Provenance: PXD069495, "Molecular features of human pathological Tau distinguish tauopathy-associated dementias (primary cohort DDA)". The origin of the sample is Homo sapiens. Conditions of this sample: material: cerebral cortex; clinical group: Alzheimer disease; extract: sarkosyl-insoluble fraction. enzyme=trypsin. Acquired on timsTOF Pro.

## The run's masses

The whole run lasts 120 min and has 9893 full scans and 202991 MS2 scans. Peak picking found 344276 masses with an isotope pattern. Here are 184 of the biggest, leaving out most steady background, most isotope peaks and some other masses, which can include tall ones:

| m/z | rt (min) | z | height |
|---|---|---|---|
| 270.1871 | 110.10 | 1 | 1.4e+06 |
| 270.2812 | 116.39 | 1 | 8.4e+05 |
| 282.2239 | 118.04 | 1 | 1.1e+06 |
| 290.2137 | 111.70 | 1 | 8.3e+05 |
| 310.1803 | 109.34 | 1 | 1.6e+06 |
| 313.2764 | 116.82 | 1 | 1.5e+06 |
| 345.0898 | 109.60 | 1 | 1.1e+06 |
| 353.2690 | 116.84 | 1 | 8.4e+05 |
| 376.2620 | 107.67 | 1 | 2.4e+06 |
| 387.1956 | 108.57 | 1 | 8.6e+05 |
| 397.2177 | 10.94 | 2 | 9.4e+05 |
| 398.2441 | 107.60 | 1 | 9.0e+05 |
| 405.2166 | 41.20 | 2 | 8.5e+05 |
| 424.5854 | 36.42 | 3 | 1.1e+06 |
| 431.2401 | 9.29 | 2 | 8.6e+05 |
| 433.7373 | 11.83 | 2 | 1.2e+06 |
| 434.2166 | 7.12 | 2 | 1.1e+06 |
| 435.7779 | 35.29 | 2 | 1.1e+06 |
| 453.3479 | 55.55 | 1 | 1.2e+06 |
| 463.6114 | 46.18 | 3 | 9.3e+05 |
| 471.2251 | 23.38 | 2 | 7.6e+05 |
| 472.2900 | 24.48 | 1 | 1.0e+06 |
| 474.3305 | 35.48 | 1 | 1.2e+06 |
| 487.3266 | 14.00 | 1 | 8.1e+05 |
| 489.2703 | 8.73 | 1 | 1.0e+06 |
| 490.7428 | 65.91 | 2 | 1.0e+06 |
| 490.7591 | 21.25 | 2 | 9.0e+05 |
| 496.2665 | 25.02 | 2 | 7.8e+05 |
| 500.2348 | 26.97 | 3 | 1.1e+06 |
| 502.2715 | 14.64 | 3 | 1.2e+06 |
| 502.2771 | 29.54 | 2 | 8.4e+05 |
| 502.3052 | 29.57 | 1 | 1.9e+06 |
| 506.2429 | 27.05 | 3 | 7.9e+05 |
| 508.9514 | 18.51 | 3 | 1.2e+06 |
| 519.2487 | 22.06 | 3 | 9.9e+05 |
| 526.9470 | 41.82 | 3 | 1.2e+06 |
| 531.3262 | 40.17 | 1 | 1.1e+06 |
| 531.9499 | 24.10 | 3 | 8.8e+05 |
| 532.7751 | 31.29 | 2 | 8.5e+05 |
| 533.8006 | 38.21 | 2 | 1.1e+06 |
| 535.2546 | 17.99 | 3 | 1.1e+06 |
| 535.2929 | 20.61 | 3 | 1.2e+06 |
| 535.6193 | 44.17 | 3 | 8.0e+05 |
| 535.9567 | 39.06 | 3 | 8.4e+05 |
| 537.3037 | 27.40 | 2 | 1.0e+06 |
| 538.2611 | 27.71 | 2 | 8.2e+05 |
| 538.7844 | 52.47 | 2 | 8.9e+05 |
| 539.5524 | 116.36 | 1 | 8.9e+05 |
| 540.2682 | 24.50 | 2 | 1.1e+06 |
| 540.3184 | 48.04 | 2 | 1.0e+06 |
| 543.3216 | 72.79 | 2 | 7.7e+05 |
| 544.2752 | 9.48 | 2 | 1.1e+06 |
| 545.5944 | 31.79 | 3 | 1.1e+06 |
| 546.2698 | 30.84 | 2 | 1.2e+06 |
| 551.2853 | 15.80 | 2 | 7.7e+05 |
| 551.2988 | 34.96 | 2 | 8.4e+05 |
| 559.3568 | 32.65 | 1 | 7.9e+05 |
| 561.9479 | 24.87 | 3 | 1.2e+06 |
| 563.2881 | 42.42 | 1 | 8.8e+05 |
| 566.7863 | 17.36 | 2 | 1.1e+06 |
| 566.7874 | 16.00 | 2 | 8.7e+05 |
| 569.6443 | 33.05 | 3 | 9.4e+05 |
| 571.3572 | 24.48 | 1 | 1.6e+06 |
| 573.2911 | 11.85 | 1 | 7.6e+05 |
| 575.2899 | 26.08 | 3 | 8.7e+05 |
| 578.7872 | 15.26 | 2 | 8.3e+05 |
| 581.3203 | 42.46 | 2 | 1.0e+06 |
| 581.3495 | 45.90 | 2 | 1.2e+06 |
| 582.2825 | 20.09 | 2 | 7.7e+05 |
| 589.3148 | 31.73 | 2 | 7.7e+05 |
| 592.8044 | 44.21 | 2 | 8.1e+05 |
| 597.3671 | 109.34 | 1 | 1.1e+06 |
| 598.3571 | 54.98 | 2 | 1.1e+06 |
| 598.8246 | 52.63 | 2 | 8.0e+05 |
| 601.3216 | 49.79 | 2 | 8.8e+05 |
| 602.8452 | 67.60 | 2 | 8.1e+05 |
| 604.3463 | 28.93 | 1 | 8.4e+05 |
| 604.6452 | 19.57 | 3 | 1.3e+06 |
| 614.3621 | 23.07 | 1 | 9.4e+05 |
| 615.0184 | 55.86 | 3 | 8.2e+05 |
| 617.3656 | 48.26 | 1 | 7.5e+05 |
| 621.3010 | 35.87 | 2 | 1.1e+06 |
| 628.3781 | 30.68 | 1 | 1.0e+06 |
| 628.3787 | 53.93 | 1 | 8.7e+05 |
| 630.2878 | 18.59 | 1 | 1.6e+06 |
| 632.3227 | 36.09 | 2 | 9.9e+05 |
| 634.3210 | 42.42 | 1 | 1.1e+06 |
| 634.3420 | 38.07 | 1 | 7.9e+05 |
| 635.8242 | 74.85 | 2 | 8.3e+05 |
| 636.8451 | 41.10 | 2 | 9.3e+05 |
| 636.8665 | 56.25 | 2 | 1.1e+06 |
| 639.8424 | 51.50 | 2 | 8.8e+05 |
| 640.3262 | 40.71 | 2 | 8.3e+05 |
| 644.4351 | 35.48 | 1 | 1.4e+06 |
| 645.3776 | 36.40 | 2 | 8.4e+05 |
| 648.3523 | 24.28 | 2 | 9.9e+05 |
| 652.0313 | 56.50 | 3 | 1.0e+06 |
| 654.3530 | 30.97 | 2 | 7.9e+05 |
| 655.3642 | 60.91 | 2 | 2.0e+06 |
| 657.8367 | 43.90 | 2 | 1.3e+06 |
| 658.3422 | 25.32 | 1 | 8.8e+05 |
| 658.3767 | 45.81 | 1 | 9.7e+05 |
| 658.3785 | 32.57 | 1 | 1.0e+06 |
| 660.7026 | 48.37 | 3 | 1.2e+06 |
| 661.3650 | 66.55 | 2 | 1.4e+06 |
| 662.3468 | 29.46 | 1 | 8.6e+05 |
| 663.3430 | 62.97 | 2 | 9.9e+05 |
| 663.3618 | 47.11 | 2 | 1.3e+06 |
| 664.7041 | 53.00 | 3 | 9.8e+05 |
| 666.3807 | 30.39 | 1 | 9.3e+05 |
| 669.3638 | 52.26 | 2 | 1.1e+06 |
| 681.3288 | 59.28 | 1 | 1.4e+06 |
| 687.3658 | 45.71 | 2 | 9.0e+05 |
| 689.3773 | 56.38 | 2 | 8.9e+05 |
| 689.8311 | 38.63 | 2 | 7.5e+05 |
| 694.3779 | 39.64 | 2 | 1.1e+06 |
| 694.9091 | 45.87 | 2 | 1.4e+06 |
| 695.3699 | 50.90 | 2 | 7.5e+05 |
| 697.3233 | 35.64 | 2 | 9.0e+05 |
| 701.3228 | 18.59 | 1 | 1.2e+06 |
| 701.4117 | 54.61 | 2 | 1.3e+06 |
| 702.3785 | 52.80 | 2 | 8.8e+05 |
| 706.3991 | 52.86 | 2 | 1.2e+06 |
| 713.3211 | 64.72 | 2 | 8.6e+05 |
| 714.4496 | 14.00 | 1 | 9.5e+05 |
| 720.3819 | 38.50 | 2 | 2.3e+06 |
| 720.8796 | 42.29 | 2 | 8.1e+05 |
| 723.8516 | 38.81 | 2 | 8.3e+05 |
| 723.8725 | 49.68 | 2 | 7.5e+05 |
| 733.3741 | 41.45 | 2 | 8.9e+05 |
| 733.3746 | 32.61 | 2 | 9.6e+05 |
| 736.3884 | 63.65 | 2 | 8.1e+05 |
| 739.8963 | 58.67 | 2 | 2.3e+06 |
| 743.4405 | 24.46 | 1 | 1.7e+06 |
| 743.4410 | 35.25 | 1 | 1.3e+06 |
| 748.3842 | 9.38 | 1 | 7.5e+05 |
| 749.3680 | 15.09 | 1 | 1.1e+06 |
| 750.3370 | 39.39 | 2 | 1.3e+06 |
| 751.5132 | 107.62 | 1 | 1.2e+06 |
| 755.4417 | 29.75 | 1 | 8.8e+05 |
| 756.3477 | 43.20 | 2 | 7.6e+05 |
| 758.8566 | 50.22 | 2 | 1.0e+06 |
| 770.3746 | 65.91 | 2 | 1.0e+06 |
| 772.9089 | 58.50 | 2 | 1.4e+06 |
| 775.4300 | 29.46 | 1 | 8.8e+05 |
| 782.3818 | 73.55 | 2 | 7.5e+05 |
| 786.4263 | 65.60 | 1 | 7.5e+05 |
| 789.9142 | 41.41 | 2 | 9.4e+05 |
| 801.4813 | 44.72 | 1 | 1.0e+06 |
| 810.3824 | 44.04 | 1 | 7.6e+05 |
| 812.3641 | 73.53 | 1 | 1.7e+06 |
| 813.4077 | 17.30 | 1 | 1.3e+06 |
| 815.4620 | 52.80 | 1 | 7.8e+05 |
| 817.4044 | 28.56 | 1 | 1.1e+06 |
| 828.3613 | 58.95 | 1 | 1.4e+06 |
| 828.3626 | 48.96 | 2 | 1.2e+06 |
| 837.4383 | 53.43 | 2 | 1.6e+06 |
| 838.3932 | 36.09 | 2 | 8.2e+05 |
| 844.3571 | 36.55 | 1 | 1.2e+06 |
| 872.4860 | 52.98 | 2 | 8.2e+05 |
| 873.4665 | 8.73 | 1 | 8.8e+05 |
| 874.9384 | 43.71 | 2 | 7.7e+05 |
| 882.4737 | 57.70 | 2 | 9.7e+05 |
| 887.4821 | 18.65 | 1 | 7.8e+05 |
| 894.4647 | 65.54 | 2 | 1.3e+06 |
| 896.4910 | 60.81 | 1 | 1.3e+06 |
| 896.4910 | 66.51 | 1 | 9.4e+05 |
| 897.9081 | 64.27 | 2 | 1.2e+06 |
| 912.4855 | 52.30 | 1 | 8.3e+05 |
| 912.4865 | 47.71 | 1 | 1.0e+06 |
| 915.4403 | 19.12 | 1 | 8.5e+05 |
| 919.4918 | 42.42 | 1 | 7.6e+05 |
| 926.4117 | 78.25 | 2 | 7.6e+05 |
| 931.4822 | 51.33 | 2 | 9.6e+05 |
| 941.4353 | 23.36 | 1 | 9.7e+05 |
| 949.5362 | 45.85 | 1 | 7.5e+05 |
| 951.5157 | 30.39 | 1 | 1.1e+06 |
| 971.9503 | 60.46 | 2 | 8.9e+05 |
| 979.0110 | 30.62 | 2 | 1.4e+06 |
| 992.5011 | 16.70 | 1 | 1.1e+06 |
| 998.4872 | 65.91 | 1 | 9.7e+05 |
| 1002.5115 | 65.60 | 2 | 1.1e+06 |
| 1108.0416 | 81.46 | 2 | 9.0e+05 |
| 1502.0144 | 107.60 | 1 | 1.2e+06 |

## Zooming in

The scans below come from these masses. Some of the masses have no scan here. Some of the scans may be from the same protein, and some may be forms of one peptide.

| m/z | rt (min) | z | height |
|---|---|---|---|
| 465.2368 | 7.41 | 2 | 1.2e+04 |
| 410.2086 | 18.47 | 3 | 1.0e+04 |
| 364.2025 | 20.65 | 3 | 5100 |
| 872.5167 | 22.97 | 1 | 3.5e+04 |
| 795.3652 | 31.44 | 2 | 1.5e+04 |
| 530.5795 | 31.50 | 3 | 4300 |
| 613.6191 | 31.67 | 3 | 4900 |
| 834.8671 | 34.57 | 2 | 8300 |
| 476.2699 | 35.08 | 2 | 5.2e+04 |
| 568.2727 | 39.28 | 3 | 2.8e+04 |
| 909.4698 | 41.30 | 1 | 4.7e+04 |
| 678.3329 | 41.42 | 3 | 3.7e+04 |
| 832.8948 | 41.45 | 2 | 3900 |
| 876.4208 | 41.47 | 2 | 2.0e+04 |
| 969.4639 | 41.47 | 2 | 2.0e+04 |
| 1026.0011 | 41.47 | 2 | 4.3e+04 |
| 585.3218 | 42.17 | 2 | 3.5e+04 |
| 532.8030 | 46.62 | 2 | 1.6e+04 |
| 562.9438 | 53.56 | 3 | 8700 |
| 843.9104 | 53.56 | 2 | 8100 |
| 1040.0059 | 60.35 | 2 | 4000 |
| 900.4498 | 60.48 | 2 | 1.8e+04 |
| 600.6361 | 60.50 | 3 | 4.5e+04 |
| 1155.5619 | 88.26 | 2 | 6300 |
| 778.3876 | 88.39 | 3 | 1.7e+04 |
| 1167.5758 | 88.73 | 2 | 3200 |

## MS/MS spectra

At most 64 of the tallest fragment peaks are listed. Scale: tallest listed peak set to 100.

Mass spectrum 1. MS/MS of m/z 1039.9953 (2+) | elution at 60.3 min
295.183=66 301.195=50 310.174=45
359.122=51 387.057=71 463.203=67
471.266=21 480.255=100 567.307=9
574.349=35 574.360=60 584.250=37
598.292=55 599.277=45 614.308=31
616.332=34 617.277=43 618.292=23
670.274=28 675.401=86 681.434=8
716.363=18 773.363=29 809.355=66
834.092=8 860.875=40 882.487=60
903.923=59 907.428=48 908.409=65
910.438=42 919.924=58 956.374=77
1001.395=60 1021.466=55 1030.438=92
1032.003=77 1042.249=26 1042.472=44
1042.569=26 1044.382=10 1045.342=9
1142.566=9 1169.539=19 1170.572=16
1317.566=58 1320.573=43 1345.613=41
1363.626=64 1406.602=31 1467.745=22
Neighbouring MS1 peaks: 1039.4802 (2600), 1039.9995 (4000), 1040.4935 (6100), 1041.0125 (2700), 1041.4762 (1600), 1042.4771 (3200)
Candidate: [Formyl]-IVSSSDVGHDEYSTQSLVK
How sure: 90%
From: Spectrin beta chain, non-erythrocytic 1 (SPTBN1, Q01082)
Peak labels: 675.401 y6, 908.409 b17-H2O++, 1363.626 y12, 574.360 y5, 919.924 y17++, 1317.566 b12, 310.174 b3-H2O, 599.277 b6-H2O, 617.277 b6, 910.438 b9, 1345.613 y12-H2O, 860.875 b16++, 773.363 b8

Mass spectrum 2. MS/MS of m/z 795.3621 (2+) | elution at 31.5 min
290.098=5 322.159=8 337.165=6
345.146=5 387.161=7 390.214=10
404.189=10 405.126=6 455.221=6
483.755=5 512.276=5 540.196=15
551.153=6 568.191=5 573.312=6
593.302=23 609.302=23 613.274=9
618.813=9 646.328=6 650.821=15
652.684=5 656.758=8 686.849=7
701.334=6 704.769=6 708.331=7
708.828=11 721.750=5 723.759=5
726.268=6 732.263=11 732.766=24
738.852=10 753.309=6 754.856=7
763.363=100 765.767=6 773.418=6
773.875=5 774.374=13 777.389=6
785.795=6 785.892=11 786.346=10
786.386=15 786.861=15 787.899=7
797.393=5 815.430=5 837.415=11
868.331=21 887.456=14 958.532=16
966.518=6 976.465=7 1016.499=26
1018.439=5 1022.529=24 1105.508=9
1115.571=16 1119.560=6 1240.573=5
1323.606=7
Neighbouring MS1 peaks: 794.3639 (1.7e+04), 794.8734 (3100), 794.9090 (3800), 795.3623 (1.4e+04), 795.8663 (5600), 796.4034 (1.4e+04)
Candidate: SSDDYGKDLTSVM[Oxidation]R
How sure: 99%
From: Spectrin beta chain, non-erythrocytic 1 (SPTBN1, Q01082)
Peak labels: 763.363 parent-CH4SO++, 1022.529 y9, 609.302 y5, 593.302 y10++, 868.331 b8, 958.532 y9-CH4SO, 650.821 y11++, 786.861 parent-NH3++, 540.196 a5, 837.415 y7, 708.828 y12++ isotope, 404.189 y3-NH3, 786.346 parent-H2O++, 618.813 y11-CH4SO++, 322.159 y2, 708.331 y12++, 773.418 y7-CH4SO, 753.309 b7, 405.126 b4, 290.098 b3, 568.191 b5

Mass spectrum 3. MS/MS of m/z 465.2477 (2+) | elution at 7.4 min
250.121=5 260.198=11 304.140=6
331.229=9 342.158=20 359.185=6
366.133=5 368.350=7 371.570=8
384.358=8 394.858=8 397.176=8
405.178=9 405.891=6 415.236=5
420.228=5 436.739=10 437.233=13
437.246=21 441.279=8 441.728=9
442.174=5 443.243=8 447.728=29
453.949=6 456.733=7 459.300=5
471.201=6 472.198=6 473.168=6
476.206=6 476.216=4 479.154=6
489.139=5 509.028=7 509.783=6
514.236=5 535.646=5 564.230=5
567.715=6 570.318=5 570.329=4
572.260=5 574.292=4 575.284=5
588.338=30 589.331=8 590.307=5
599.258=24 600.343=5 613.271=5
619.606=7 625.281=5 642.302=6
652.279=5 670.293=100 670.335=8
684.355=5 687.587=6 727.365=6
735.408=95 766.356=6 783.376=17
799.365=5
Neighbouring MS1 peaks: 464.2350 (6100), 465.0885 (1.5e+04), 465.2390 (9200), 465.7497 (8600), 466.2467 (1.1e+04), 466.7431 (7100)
Candidate: GHFEQAIK
How sure: 99%
From: Spectrin beta chain, non-erythrocytic 1 (SPTBN1, Q01082)
Peak labels: 670.293 b6, 735.408 y6, 588.338 y5, 599.258 b5, 342.158 b3, 783.376 b7, 260.198 y2, 436.739 y7++, 405.178 internal FEQ, 331.229 y3, 456.733 parent-NH3++, 642.302 a6, 471.201 b4, 766.356 b7-NH3, 459.300 y4, 652.279 b6-H2O, 476.216 internal FEQA, 570.329 y5-H2O

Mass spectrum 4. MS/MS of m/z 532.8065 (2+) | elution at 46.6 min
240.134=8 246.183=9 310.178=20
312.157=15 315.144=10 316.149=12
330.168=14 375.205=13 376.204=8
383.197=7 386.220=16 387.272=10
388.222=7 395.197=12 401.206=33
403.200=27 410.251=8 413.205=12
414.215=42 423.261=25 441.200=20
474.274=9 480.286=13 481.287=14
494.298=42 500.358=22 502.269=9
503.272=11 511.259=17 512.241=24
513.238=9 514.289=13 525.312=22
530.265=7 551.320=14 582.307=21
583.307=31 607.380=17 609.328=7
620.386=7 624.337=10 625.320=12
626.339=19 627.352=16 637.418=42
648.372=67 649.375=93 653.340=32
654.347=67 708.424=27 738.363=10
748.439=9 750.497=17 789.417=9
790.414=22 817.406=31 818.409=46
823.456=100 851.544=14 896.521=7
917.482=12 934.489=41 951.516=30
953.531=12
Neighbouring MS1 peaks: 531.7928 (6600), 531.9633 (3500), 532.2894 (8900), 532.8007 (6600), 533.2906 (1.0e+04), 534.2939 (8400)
Candidate: LQDTLALYK
How sure: 99%
From: Spectrin beta chain, non-erythrocytic 1 (SPTBN1, Q01082)
Peak labels: 823.456 y7, 494.298 y4, 934.489 y8-NH3, 401.206 internal DTLA, 951.516 y8, 708.424 y6, 423.261 y3, 310.178 y2, 441.200 b4-NH3, 607.380 y5, 312.157 internal DTL-H2O, 330.168 internal DTL, 625.320 b6-NH3, 624.337 b6-H2O

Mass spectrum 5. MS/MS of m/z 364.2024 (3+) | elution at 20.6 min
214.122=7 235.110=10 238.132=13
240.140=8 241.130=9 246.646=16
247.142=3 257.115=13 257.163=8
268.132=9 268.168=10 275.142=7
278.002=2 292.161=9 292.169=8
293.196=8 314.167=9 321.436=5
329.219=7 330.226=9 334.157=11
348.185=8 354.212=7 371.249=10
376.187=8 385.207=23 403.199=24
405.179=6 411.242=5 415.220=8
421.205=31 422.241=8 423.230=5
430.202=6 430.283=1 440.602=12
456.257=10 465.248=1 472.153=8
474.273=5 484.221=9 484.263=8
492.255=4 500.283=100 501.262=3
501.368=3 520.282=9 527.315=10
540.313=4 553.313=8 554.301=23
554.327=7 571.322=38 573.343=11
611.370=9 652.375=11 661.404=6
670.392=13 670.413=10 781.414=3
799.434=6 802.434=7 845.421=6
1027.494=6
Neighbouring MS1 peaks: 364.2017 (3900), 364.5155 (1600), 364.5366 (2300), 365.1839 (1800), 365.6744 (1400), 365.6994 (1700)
Candidate: YKEVAELT[Dehydrated]R
How sure: 90%
From: Spectrin beta chain, non-erythrocytic 1 (SPTBN1, Q01082)
Peak labels: 500.283 y4, 571.322 y5, 421.205 b3, 403.199 b3-H2O, 554.301 y5-NH3, 670.392 y6, 652.375 y6-H2O, 241.130 y2-NH3, 520.282 b4, 292.169 b2, 553.313 y5-H2O, 275.142 b2-NH3, 354.212 y3-NH3, 799.434 y7, 781.414 y7-H2O

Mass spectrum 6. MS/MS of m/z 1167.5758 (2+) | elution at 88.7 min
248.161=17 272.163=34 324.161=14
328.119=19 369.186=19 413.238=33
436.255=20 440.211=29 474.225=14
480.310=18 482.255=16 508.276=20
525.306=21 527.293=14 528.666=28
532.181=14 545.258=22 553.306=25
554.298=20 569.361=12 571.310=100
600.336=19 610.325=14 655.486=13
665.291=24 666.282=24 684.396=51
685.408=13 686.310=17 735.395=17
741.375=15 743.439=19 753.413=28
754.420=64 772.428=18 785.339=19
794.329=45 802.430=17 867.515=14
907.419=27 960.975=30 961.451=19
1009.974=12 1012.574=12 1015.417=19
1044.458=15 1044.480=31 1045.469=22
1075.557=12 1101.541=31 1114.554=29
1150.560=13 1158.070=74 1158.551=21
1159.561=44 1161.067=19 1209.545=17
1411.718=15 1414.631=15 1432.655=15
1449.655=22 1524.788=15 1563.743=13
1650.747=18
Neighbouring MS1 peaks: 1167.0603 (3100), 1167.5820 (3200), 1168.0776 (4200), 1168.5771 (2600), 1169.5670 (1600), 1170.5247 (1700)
Candidate: DALLSALSIQN[Deamidated]YHLEC[Propionamide]NETK
How sure: 55%
Other possibilities: DALLSALSIQ[Deamidated]NYHLEC[Propionamide]NETK (confidence 20%); DALLSALSIQNYHLEC[Propionamide]NETK isolated at M+1 (confidence 5%)
From: Spectrin beta chain, non-erythrocytic 1 (SPTBN1, Q01082), if the peptide is right
Peak labels (top candidate): 571.310 b6, 684.396 b7, 794.329 y6, 272.163 a3, 413.238 b4, 1044.480 y8, 1101.541 y19-NH3++, 753.413 b8-H2O, 907.419 y7, 553.306 b6-H2O, 665.291 y5, 1158.551 parent-H2O++, 961.451 y16++, 1650.747 y13, 248.161 y2, 482.255 b5-H2O, 474.225 y4-NH3, 1012.574 b10

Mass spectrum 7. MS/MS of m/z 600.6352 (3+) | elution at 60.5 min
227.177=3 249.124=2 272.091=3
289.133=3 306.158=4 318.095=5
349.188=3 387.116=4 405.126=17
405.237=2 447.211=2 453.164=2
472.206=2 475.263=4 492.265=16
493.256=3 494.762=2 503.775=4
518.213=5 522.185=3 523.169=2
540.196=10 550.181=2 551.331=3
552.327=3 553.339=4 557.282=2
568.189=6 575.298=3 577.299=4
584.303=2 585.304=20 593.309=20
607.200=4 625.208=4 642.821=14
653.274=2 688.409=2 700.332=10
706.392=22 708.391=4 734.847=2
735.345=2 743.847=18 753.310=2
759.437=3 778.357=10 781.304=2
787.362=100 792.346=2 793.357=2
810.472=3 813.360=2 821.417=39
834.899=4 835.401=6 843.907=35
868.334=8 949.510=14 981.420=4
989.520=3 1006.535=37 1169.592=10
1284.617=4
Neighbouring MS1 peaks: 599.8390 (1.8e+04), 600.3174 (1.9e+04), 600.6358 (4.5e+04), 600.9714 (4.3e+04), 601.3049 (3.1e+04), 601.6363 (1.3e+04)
Candidate: ILSSDDYGKDLTSVMR
How sure: 99%
From: Spectrin beta chain, non-erythrocytic 1 (SPTBN1, Q01082)
Peak labels: 787.362 y14++, 821.417 y7, 1006.535 y9, 843.907 y15++, 706.392 y6, 585.304 y10++, 593.309 y5, 743.847 y13++, 405.126 internal SSDD, 492.265 y4, 949.510 y8, 642.821 y11++, 1169.592 y10, 700.332 y12++, 778.357 y14-H2O++, 835.401 y15-NH3++, 318.095 internal SDD, 503.775 y9++, 834.899 y15-H2O++, 1284.617 y11, 306.158 y2, 475.263 y8++, 575.298 y5-H2O, 227.177 b2, 349.188 internal YGK, 989.520 y9-NH3, 289.133 y2-NH3, 735.345 y13-NH3++, 494.762 y9-H2O++, 734.847 y13-H2O++

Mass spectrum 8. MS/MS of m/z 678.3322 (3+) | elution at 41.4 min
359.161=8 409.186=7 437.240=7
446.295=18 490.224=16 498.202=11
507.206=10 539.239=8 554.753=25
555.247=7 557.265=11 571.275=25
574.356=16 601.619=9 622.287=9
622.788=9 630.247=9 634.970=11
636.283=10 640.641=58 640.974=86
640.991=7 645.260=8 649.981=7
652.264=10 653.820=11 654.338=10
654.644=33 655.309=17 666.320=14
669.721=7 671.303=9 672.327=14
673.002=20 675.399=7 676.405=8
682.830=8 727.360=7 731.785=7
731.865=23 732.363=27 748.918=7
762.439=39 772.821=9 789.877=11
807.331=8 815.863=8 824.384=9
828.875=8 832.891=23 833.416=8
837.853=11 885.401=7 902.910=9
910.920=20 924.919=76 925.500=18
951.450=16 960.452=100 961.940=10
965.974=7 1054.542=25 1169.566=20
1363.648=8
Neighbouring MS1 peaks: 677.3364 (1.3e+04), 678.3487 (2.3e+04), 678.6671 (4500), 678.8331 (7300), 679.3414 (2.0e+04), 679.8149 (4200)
Candidate: IVS[Dehydrated]SSDVGHDEYSTQSLVK
How sure: 45%
Other possibilities: IVSS[Dehydrated]SDVGHDEYSTQSLVK (confidence 45%)
The fragments leave the site open.
From: Spectrin beta chain, non-erythrocytic 1 (SPTBN1, Q01082)
Peak labels (top candidate): 960.452 y18++, 640.974 y18+++ isotope, 640.641 y18+++, 762.439 y7, 732.363 y13++ isotope, 1054.542 y9, 571.275 b6, 554.753 b11++, 832.891 y15++, 731.865 y13++, 910.920 y17++, 1169.566 y10, 925.500 y8, 446.295 y4, 574.356 y5, 951.450 y18-H2O++, 490.224 b10++, 672.327 parent-H2O+++, 837.853 b16++, 653.820 y11++, 636.283 b12++, 824.384 y15-NH3++, 828.875 b16-H2O++, 1363.648 y12, 409.186 internal DVGH, 727.360 b8, 675.399 y6, 885.401 b17-H2O++

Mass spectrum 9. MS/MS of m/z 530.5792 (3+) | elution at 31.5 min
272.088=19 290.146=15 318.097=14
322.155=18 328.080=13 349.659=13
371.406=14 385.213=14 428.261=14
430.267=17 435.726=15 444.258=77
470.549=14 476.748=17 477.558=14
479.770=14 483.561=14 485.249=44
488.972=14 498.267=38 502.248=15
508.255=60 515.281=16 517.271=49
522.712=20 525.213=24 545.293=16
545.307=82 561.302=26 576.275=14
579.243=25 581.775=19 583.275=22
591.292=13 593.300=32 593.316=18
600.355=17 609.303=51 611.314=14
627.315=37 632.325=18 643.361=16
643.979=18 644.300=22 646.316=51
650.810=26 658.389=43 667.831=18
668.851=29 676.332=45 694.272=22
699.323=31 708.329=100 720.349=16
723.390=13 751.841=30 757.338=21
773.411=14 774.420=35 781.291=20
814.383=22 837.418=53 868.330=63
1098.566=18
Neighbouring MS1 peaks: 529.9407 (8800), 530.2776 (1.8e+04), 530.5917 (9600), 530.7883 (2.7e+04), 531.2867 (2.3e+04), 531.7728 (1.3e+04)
The same neutral mass as scan 2, in a different charge state and at about the same time. Shared peaks include that scan's b8, y2, y5, y7, y10++, y11++ and y12++.
Candidate: SSDDYGKDLTSVM[Oxidation]R
How sure: 99%
From: Spectrin beta chain, non-erythrocytic 1 (SPTBN1, Q01082)
Peak labels: 708.329 y12++, 545.307 y5-CH4SO, 444.258 y4-CH4SO, 868.330 b8, 508.255 y4, 837.418 y7, 609.303 y5, 676.332 y12-CH4SO++, 658.389 y6-CH4SO, 593.300 y10++, 699.323 y12-H2O++, 751.841 y13++, 650.810 y11++, 561.302 y10-CH4SO++, 272.088 b3-H2O, 322.155 y2, 773.411 y7-CH4SO, 591.292 y5-H2O

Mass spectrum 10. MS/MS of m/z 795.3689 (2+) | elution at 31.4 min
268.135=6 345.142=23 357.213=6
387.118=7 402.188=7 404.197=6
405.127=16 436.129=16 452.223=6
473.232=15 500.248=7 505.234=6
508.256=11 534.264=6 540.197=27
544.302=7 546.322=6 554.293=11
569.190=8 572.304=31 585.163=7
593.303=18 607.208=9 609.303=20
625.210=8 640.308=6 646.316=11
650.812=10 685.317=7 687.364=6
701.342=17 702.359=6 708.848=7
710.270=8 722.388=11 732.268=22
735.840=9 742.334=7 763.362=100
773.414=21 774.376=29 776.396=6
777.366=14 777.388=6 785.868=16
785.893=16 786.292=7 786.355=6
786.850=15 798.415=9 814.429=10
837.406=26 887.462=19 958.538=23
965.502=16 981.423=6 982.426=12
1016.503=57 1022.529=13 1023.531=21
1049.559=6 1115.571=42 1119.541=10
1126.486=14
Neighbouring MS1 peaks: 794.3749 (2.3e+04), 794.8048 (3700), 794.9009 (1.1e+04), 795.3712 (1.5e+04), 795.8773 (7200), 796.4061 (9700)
The same neutral mass as scan 9, in a different charge state and at about the same time. Shared peaks include scan 9's y4, y5, y7, y10++ and y11++.
Candidate: SSDDYGKDLTSVM[Oxidation]R
How sure: 99%
From: Spectrin beta chain, non-erythrocytic 1 (SPTBN1, Q01082)
Peak labels: 763.362 parent-CH4SO++, 837.406 y7, 958.538 y9-CH4SO, 773.414 y7-CH4SO, 609.303 y5, 593.303 y10++, 965.502 y8, 405.127 b4, 786.850 parent-NH3++, 1022.529 y9, 722.388 y6, 508.256 y4, 650.812 y11++, 607.208 b6-H2O, 625.210 b6, 387.118 b4-H2O, 786.355 parent-H2O++, 404.197 y3-NH3, 357.213 internal KDL, 981.423 b9

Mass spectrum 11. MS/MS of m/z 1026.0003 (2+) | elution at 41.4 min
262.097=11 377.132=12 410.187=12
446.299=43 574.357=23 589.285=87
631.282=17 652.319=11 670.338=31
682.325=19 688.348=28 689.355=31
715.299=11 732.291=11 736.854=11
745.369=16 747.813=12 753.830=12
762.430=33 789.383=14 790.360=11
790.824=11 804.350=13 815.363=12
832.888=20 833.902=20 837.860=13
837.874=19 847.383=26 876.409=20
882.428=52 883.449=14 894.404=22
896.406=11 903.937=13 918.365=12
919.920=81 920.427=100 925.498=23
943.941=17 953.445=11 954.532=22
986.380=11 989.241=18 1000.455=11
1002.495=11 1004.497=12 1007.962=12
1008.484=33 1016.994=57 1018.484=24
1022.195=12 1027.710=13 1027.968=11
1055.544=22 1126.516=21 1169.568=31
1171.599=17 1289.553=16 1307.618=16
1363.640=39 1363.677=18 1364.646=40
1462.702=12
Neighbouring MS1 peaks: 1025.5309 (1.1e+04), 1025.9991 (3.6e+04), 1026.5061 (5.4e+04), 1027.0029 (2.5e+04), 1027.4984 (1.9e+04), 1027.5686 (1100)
Against scan 1, the neutral mass is about 27.99 Da lighter. The peaks in common include scan 1's y5, y12 and y17++. Shifted by that mass: scan 1's b6 to 589.285, b8 to 745.369, b9 to 882.428, b12 to 1289.553.
Candidate: IVSSSDVGHDEYSTQSLVK
How sure: 99%
From: Spectrin beta chain, non-erythrocytic 1 (SPTBN1, Q01082)
Peak labels: 920.427 y17++ isotope, 589.285 b6, 919.920 y17++, 1016.994 parent-H2O++, 882.428 b9, 446.299 y4, 1364.646 y12 isotope, 1363.640 y12, 762.430 y7, 1169.568 y10, 670.338 b7-H2O, 688.348 b7, 925.498 y8, 574.357 y5, 894.404 b17-H2O++, 1126.516 b11, 832.888 y15++, 876.409 y16++, 682.325 y12++, 943.941 b18-H2O++, 745.369 b8, 1289.553 b12, 789.383 y14++, 837.860 b16-H2O++, 1462.702 y13

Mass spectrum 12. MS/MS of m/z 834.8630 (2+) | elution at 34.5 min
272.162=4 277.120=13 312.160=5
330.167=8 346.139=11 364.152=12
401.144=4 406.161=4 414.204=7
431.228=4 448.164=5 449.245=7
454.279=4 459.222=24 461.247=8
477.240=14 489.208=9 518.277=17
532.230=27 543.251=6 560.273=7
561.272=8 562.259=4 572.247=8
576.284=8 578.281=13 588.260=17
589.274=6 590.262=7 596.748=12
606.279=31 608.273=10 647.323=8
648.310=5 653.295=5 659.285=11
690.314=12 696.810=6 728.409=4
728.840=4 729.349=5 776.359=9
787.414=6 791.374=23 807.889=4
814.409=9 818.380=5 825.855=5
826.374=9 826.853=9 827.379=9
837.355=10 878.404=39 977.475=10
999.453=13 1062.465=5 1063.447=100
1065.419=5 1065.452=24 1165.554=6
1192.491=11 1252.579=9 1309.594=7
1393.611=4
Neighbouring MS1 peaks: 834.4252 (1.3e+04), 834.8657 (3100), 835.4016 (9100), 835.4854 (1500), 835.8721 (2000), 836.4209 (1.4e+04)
Candidate: FESLEPEM[Oxidation]NN[Deamidated]QASR
How sure: 85%
Other possibilities: FESLEPEM[Oxidation]N[Deamidated]NQASR (confidence 10%)
The fragments leave the site open.
From: Spectrin beta chain, non-erythrocytic 1 (SPTBN1, Q01082)
Peak labels (top candidate): 1063.447 y9, 606.279 b5, 532.230 y9++, 459.222 b4-H2O, 588.260 b5-H2O, 477.240 b4, 277.120 b2, 999.453 y9-CH4SO, 578.281 a5, 690.314 y6, 364.152 b3, 596.748 y10++, 346.139 b3-H2O, 1192.491 y10, 837.355 y7, 330.167 internal ESL, 461.247 y4, 576.284 y5, 696.810 y12++, 825.855 parent-H2O++, 653.295 y11++

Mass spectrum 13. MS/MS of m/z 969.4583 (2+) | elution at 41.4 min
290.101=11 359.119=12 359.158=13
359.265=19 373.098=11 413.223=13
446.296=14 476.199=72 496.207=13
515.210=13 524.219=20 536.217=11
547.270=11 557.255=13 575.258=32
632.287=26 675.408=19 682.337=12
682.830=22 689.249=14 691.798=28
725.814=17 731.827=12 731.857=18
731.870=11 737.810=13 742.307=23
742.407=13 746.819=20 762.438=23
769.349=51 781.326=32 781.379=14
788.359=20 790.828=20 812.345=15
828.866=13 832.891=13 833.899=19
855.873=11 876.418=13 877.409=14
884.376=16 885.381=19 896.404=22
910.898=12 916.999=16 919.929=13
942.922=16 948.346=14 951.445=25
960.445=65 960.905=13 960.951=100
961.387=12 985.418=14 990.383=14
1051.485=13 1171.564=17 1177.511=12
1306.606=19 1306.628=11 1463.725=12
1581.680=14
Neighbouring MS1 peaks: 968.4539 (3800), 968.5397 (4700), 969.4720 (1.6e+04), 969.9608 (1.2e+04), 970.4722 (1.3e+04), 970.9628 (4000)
Relative to scan 11, this peptide measures about 113.08 Da lighter. The two peak together, so the shorter may have broken off the longer in the ion source. The peaks in common include scan 11's y4, y7, y12++, y15++, y16++ and y17++. Shifted by that mass: that scan's b6 to 476.199 (b5 here), b7 to 575.258 (b6 here), b8 to 632.287 (b7 here), b9 to 769.349 (b8 here).
Candidate: VSSSDVGHDEYSTQSLVK
How sure: 99%
From: Spectrin beta chain, non-erythrocytic 1 (SPTBN1, Q01082)
Peak labels: 960.951 parent-NH3++, 476.199 b5, 960.445 parent-H2O++, 769.349 b8, 575.258 b6, 781.326 b15-H2O++, 632.287 b7, 762.438 y7, 896.404 b17++, 746.819 b14++, 675.408 y6, 359.265 y3, 731.857 y13++, 884.376 b9, 446.296 y4, 737.810 b14-H2O++, 919.929 y17++, 359.158 internal SDVG, 832.891 y15++, 876.418 y16++, 557.255 b6-H2O, 682.337 y12++, 547.270 a6, 1306.628 y11, 290.101 internal SSD

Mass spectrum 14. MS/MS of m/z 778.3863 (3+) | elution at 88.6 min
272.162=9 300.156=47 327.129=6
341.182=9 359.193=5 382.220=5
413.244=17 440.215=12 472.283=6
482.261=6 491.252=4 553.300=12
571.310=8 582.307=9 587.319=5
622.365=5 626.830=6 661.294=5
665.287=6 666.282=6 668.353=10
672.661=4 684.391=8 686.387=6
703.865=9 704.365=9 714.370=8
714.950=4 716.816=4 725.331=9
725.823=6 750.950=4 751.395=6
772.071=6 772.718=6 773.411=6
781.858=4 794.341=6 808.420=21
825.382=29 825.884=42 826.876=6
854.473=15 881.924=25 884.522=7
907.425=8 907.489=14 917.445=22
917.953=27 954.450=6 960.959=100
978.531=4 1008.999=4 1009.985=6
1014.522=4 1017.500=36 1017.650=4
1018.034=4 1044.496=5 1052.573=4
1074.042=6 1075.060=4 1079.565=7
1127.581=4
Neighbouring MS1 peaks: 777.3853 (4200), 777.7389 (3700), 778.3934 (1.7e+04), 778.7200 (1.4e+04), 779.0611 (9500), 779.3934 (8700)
Candidate: DALLSALSIQNYHLEC[Propionamide]NETK
How sure: 99%
From: Spectrin beta chain, non-erythrocytic 1 (SPTBN1, Q01082)
Peak labels: 960.959 y16++, 300.156 b3, 825.884 y13++ isotope, 1017.500 y17++, 825.382 y13++, 917.953 y15++ isotope, 881.924 y14++, 917.445 y15++, 413.244 b4, 553.300 b6-H2O, 272.162 a3, 725.331 y11++, 684.391 b7, 571.310 b6, 907.425 y7, 884.522 b9, 482.261 b5-H2O, 794.341 y6, 665.287 y5, 1074.042 y18++, 772.718 parent-NH3+++, 359.193 y3-H2O, 1044.496 y8, 661.294 y10++, 491.252 y4, 781.858 y12++, 1008.999 y17-NH3++, 716.816 y11-NH3++

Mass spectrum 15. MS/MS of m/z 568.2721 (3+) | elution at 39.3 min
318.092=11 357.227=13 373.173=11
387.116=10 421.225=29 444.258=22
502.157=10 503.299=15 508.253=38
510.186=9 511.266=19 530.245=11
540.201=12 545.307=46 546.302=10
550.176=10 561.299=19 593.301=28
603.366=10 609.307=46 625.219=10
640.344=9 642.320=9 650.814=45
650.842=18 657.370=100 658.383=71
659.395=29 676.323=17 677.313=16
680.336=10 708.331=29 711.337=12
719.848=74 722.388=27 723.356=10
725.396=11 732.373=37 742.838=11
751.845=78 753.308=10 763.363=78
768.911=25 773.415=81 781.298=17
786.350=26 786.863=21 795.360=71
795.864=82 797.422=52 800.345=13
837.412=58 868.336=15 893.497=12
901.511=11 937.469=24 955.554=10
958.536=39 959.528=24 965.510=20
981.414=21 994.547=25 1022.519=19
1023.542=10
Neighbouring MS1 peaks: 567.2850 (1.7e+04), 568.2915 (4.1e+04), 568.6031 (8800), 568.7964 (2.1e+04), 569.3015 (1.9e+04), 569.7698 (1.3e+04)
Compared with scan 10, the neutral mass is about 113.07 Da heavier. Shared peaks include that scan's y4, y5, y6, y7, y8, y9, y10++ and y11++.
Candidate: LSSDDYGKDLTSVM[Oxidation]R
How sure: 99%
From: Spectrin beta chain, non-erythrocytic 1 (SPTBN1, Q01082)
Peak labels: 795.864 y14++ isotope, 773.415 y7-CH4SO, 763.363 y14-CH4SO++, 751.845 y13++, 719.848 y13-CH4SO++, 795.360 y14++, 837.412 y7, 545.307 y5-CH4SO, 609.307 y5, 650.814 y11++, 958.536 y9-CH4SO, 508.253 y4, 708.331 y12++, 421.225 y3, 593.301 y10++, 722.388 y6, 786.350 y14-H2O++, 444.258 y4-CH4SO, 981.414 b9, 965.510 y8, 561.299 y10-CH4SO++, 1022.519 y9, 357.227 y3-CH4SO, 901.511 y8-CH4SO, 742.838 y13-H2O++, 318.092 internal SDD

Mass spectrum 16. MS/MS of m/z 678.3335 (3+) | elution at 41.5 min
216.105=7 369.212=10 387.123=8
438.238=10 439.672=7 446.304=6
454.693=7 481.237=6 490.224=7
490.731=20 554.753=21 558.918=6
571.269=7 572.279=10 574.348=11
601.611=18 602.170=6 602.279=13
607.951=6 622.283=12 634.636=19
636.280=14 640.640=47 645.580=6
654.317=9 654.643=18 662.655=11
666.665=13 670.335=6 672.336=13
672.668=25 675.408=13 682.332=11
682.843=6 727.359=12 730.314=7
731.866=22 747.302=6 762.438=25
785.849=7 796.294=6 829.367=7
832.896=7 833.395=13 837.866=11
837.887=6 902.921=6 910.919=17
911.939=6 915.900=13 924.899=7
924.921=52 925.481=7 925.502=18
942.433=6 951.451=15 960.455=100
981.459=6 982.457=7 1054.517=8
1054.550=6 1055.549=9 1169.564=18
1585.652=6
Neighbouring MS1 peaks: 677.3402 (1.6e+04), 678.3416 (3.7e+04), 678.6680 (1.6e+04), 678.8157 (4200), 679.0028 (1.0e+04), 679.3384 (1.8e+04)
Candidate: IVSS[Dehydrated]SDVGHDEYSTQSLVK
How sure: 40%
Other possibilities: IVS[Dehydrated]SSDVGHDEYSTQSLVK (confidence 40%); IVSSS[Dehydrated]DVGHDEYSTQSLVK (confidence 5%)
The fragments leave the site open.
From: Spectrin beta chain, non-erythrocytic 1 (SPTBN1, Q01082)
Peak labels (top candidate): 960.455 y18++, 640.640 y18+++, 672.668 parent-NH3+++, 762.438 y7, 731.866 y13++, 554.753 b11++, 1169.564 y10, 925.502 y8, 910.919 y17++, 951.451 y18-H2O++, 636.280 b12++, 833.395 y15++ isotope, 675.408 y6, 672.336 parent-H2O+++, 727.359 b8, 574.348 y5, 837.866 b16++, 682.332 y12++, 369.212 b4, 438.238 b5-H2O, 490.224 b10++, 832.896 y15++, 829.367 b16-NH3++, 730.314 b14++, 785.849 b15-NH3++, 571.269 b6, 670.335 b7, 1054.550 y9, 446.304 y4

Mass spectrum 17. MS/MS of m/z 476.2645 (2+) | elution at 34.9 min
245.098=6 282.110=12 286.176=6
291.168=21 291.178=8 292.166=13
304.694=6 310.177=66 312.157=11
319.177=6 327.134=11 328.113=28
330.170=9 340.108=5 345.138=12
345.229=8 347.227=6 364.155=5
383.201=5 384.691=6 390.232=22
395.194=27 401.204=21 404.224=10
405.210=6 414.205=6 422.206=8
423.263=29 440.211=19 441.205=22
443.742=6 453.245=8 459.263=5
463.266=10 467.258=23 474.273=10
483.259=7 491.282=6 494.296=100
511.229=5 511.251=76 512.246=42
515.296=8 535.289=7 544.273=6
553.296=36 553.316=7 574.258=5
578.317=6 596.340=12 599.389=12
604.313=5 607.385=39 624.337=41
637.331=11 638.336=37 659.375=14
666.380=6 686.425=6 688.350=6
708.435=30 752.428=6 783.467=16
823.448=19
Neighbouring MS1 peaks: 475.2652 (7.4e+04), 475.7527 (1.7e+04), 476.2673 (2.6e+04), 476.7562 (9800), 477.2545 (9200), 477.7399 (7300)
Against scan 4, the neutral mass is about 113.08 Da lighter. Recurring here: scan 4's y2, y3, y4, y5, y6 and y7.
Candidate: QDTLALYK
How sure: 99%
From: Spectrin beta chain, non-erythrocytic 1 (SPTBN1, Q01082)
Peak labels: 494.296 y4, 511.251 b5-H2O, 310.177 y2, 624.337 b6-H2O, 607.385 y5, 708.435 y6, 423.263 y3, 328.113 b3-NH3, 467.258 parent-H2O++, 441.205 b4-NH3, 401.204 internal DTLA, 823.448 y7, 440.211 b4-H2O, 292.166 y2-H2O, 345.138 b3, 327.134 b3-H2O, 286.176 internal TLA

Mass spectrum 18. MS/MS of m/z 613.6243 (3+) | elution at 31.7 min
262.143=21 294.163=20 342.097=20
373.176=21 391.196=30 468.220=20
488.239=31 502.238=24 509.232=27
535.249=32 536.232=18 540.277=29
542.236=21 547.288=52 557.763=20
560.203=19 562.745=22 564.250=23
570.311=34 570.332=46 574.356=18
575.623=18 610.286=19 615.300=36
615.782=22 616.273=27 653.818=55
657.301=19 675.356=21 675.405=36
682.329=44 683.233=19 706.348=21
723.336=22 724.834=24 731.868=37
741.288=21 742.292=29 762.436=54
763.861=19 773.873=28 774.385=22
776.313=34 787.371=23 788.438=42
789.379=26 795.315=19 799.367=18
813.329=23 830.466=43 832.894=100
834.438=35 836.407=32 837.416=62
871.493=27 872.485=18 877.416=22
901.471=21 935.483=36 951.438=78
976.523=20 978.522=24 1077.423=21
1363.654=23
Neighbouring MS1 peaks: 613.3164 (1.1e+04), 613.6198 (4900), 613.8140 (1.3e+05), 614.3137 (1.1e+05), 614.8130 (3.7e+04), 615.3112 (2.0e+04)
Against scan 13, the neutral mass is about 99.05 Da lighter. The peaks in common include that scan's y6, y7, y12++, y13++ and y15++.
Candidate: SSSDVGHDEYSTQSLVK
How sure: 99%
From: Spectrin beta chain, non-erythrocytic 1 (SPTBN1, Q01082)
Peak labels: 832.894 y15++, 653.818 y11++, 762.436 y7, 682.329 y12++, 731.868 y13++, 675.405 y6, 789.379 y14++, 1363.654 y12, 1077.423 b10, 574.356 y5

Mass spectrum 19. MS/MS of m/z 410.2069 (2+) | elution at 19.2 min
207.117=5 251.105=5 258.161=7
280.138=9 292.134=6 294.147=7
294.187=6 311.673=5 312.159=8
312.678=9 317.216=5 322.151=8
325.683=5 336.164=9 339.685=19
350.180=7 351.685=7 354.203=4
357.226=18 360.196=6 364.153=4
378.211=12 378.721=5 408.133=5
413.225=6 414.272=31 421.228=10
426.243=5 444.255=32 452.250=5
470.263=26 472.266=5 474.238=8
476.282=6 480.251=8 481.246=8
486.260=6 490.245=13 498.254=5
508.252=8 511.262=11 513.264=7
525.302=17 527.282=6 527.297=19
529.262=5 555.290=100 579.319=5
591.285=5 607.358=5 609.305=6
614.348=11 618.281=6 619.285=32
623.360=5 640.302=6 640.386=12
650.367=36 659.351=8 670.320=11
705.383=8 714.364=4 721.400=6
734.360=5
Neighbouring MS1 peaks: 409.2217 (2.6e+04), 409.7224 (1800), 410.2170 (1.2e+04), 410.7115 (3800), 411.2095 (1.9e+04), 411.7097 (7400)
Candidate: D[Dehydrated]LTSVM[Oxidation]R
How sure: 20%
Other possibilities: DLT[Dehydrated]SVM[Oxidation]R (confidence 10%); DLTS[Dehydrated]VM[Oxidation]R (confidence 10%)
The fragments leave the site open.
From: Spectrin beta chain, non-erythrocytic 1 (SPTBN1, Q01082), if the peptide is right
Peak labels (top candidate): 444.255 y4-CH4SO, 470.263 a5, 357.226 y3-CH4SO, 490.245 y4-H2O, 421.228 y3, 508.252 y4, 322.151 y2, 480.251 b5-H2O, 312.159 b3, 294.147 b3-H2O, 609.305 y5, 591.285 y5-H2O, 498.254 b5

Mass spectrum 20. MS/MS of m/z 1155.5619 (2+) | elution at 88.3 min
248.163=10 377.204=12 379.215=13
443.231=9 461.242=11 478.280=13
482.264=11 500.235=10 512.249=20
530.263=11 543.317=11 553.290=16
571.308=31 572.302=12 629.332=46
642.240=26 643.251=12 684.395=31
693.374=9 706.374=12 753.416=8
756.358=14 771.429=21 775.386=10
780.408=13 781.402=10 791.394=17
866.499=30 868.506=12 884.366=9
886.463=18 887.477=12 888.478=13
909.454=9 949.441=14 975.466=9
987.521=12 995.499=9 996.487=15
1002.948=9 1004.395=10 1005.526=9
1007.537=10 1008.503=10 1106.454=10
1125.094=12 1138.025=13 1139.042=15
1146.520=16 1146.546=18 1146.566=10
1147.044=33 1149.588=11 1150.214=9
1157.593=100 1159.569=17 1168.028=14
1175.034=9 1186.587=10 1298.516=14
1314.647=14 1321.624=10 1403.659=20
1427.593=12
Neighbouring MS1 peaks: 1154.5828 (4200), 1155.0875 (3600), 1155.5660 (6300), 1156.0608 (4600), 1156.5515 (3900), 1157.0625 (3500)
Candidate: DALLSALSIQNYHLEC[Trioxidation]NETK
How sure: 40%
From: Spectrin beta chain, non-erythrocytic 1 (SPTBN1, Q01082), if the peptide is right
Peak labels: 1147.044 parent-NH3++, 571.308 b6, 684.395 b7, 866.499 b9-H2O, 642.240 y5, 771.429 b8, 1146.546 parent-H2O++, 553.290 b6-H2O, 949.441 y16++, 1298.516 y10, 377.204 y3, 543.317 a6, 482.264 b5-H2O, 248.163 y2, 1004.395 y8-NH3, 884.366 y7, 753.416 b8-H2O

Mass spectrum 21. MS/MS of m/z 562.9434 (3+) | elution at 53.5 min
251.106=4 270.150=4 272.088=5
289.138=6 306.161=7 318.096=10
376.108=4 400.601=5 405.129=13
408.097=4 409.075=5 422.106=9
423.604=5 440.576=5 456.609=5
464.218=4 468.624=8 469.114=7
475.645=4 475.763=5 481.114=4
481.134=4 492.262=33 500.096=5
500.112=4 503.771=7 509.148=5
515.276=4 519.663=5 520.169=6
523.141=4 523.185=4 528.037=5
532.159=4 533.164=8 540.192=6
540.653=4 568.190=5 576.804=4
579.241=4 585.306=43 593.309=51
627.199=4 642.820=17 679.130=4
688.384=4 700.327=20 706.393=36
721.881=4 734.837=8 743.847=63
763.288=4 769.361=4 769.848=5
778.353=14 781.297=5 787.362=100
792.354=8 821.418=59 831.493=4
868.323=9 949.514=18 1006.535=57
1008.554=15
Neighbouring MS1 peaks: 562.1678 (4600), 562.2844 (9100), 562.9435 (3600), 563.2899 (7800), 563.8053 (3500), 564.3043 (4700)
Against scan 15, the neutral mass is about 15.99 Da lighter. Shifted by that mass: scan 15's y4 to 492.262, y5 to 593.309, y6 to 706.393, y7 to 821.418, y8 to 949.514.
Candidate: LSSDDYGKDLTSVMR
How sure: 99%
From: Spectrin beta chain, non-erythrocytic 1 (SPTBN1, Q01082)
Peak labels: 787.362 y14++, 743.847 y13++, 821.418 y7, 1006.535 y9, 593.309 y5, 585.306 y10++, 706.393 y6, 492.262 y4, 700.327 y12++, 949.514 y8, 642.820 y11++, 778.353 y14-H2O++, 405.129 internal SSDD, 318.096 internal SDD, 734.837 y13-H2O++, 503.771 y9++, 306.161 y2, 289.138 y2-NH3, 464.218 internal DYGK, 688.384 y6-H2O

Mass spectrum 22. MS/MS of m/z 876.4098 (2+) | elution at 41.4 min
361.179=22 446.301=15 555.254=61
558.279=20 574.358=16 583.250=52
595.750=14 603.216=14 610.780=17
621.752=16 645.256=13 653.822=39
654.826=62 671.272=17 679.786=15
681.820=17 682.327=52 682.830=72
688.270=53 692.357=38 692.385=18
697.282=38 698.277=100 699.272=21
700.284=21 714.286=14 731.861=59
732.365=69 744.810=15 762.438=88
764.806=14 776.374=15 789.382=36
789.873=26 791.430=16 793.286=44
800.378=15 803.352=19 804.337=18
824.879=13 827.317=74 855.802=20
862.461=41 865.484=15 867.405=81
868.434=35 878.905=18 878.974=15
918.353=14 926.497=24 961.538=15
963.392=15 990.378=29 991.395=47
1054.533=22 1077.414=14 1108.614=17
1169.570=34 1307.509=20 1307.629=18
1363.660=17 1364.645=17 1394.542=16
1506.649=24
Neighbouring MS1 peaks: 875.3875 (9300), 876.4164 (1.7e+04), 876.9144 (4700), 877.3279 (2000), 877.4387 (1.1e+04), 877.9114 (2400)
Compared with scan 18, this peptide measures about 87.05 Da lighter. Recurring here: scan 18's y5, y7, y11++, y12, y12++, y13++ and y14++. Shifted by that mass: scan 18's b10 to 990.378 (b9 here).
Candidate: SSDVGHDEYSTQSLVK
How sure: 99%
From: Spectrin beta chain, non-erythrocytic 1 (SPTBN1, Q01082)
Peak labels: 698.277 b7, 762.438 y7, 867.405 parent-H2O++, 827.317 b8, 682.830 y12++ isotope, 732.365 y13++ isotope, 555.254 a6, 731.861 y13++, 688.270 b13-H2O++, 682.327 y12++, 583.250 b6, 653.822 y11++, 697.282 b13++, 789.382 y14++, 1169.570 y10, 990.378 b9, 1506.649 b14, 1054.533 y9, 803.352 b15++, 1363.660 y12, 574.358 y5, 446.301 y4, 744.810 b14-H2O++, 1077.414 b10, 645.256 b12-NH3++

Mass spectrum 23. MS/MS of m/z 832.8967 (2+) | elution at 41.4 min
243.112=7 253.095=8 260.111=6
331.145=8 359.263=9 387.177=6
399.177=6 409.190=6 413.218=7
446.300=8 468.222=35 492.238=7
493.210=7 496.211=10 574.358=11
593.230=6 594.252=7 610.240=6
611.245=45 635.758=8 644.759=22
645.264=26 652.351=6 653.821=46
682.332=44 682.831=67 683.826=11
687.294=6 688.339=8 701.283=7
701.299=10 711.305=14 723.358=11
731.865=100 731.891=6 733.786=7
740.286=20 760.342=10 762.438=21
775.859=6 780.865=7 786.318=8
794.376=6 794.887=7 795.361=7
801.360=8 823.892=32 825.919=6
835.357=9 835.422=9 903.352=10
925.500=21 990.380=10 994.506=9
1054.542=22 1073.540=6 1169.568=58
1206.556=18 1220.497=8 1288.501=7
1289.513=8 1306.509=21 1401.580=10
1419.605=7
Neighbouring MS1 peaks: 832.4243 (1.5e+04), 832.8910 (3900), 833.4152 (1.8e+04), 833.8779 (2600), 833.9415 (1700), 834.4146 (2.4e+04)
Compared with scan 22, this peptide measures about 87.03 Da lighter. The two peak together, so the shorter may have broken off the longer in the ion source. The peaks in common include that scan's y4, y5, y7, y9, y10, y11++, y12++ and y13++. Moved by the same mass: that scan's b6 to 496.211 (b5 here), b7 to 611.245 (b6 here), b8 to 740.286 (b7 here), b9 to 903.352 (b8 here), b10 to 990.380 (b9 here).
Candidate: SDVGHDEYSTQSLVK
How sure: 99%
From: Spectrin beta chain, non-erythrocytic 1 (SPTBN1, Q01082)
Peak labels: 731.865 y13++, 682.831 y12++ isotope, 1169.568 y10, 653.821 y11++, 611.245 b6, 682.332 y12++, 468.222 a5, 823.892 parent-H2O++, 645.264 b12-H2O++ isotope, 644.759 b12-H2O++, 1054.542 y9, 762.438 y7, 925.500 y8, 1306.509 b12, 740.286 b7, 723.358 y13-NH3++, 574.358 y5, 990.380 b9, 496.211 b5, 701.299 b13-H2O++, 903.352 b8, 1401.580 b13-H2O, 359.263 y3, 446.300 y4, 253.095 internal HD, 1289.513 b12-NH3, 1288.501 b12-H2O, 780.865 y14-NH3++, 1419.605 b13, 593.230 b6-H2O, 610.240 b11++

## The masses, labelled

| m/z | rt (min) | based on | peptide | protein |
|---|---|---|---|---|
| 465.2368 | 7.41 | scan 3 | GHFEQAIK | SPTBN1 |
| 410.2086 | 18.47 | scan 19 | D[Dehydrated]LTSVM[Oxidation]R (only a guess) | SPTBN1, if the peptide is right |
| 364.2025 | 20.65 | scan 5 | YKEVAELT[Dehydrated]R | SPTBN1 |
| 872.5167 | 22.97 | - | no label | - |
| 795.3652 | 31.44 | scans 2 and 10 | SSDDYGKDLTSVM[Oxidation]R | SPTBN1 |
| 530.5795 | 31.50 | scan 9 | SSDDYGKDLTSVM[Oxidation]R | SPTBN1 |
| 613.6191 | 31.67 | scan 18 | SSSDVGHDEYSTQSLVK | SPTBN1 |
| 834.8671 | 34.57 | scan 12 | FESLEPEM[Oxidation]NN[Deamidated]QASR (site uncertain) | SPTBN1 |
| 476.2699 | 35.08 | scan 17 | QDTLALYK | SPTBN1 |
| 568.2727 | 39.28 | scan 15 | LSSDDYGKDLTSVM[Oxidation]R | SPTBN1 |
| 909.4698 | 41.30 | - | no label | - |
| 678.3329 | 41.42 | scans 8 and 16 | IVS[Dehydrated]SSDVGHDEYSTQSLVK (site uncertain) | SPTBN1 |
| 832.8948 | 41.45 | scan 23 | SDVGHDEYSTQSLVK | SPTBN1 |
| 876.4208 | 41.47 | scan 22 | SSDVGHDEYSTQSLVK | SPTBN1 |
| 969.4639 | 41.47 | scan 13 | VSSSDVGHDEYSTQSLVK | SPTBN1 |
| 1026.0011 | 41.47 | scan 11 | IVSSSDVGHDEYSTQSLVK | SPTBN1 |
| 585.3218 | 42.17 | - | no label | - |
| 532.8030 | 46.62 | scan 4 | LQDTLALYK | SPTBN1 |
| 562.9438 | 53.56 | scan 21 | LSSDDYGKDLTSVMR | SPTBN1 |
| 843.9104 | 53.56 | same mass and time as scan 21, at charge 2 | LSSDDYGKDLTSVMR | SPTBN1 |
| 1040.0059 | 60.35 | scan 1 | [Formyl]-IVSSSDVGHDEYSTQSLVK | SPTBN1 |
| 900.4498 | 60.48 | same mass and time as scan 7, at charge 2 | ILSSDDYGKDLTSVMR | SPTBN1 |
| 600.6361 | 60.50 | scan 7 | ILSSDDYGKDLTSVMR | SPTBN1 |
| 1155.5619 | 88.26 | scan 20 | DALLSALSIQNYHLEC[Trioxidation]NETK (only a guess) | SPTBN1, if the peptide is right |
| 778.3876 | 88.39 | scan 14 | DALLSALSIQNYHLEC[Propionamide]NETK | SPTBN1 |
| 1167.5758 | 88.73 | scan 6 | DALLSALSIQN[Deamidated]YHLEC[Propionamide]NETK (uncertain) | SPTBN1, if the peptide is right |

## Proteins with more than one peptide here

- Scans 1, 2, 3, 4, 5, 7, 8, 9, 10, 11, 12, 13, 14, 15, 16, 17, 18, 21, 22 and 23: 14 peptides of Spectrin beta chain, non-erythrocytic 1 (SPTBN1, Q01082). These scans cover residues 660-675, 692-699, 766-784, 831-839, 845-853, 891-904 and 949-968 of its 2364 residues. Scans 6, 19 and 20 may belong here too.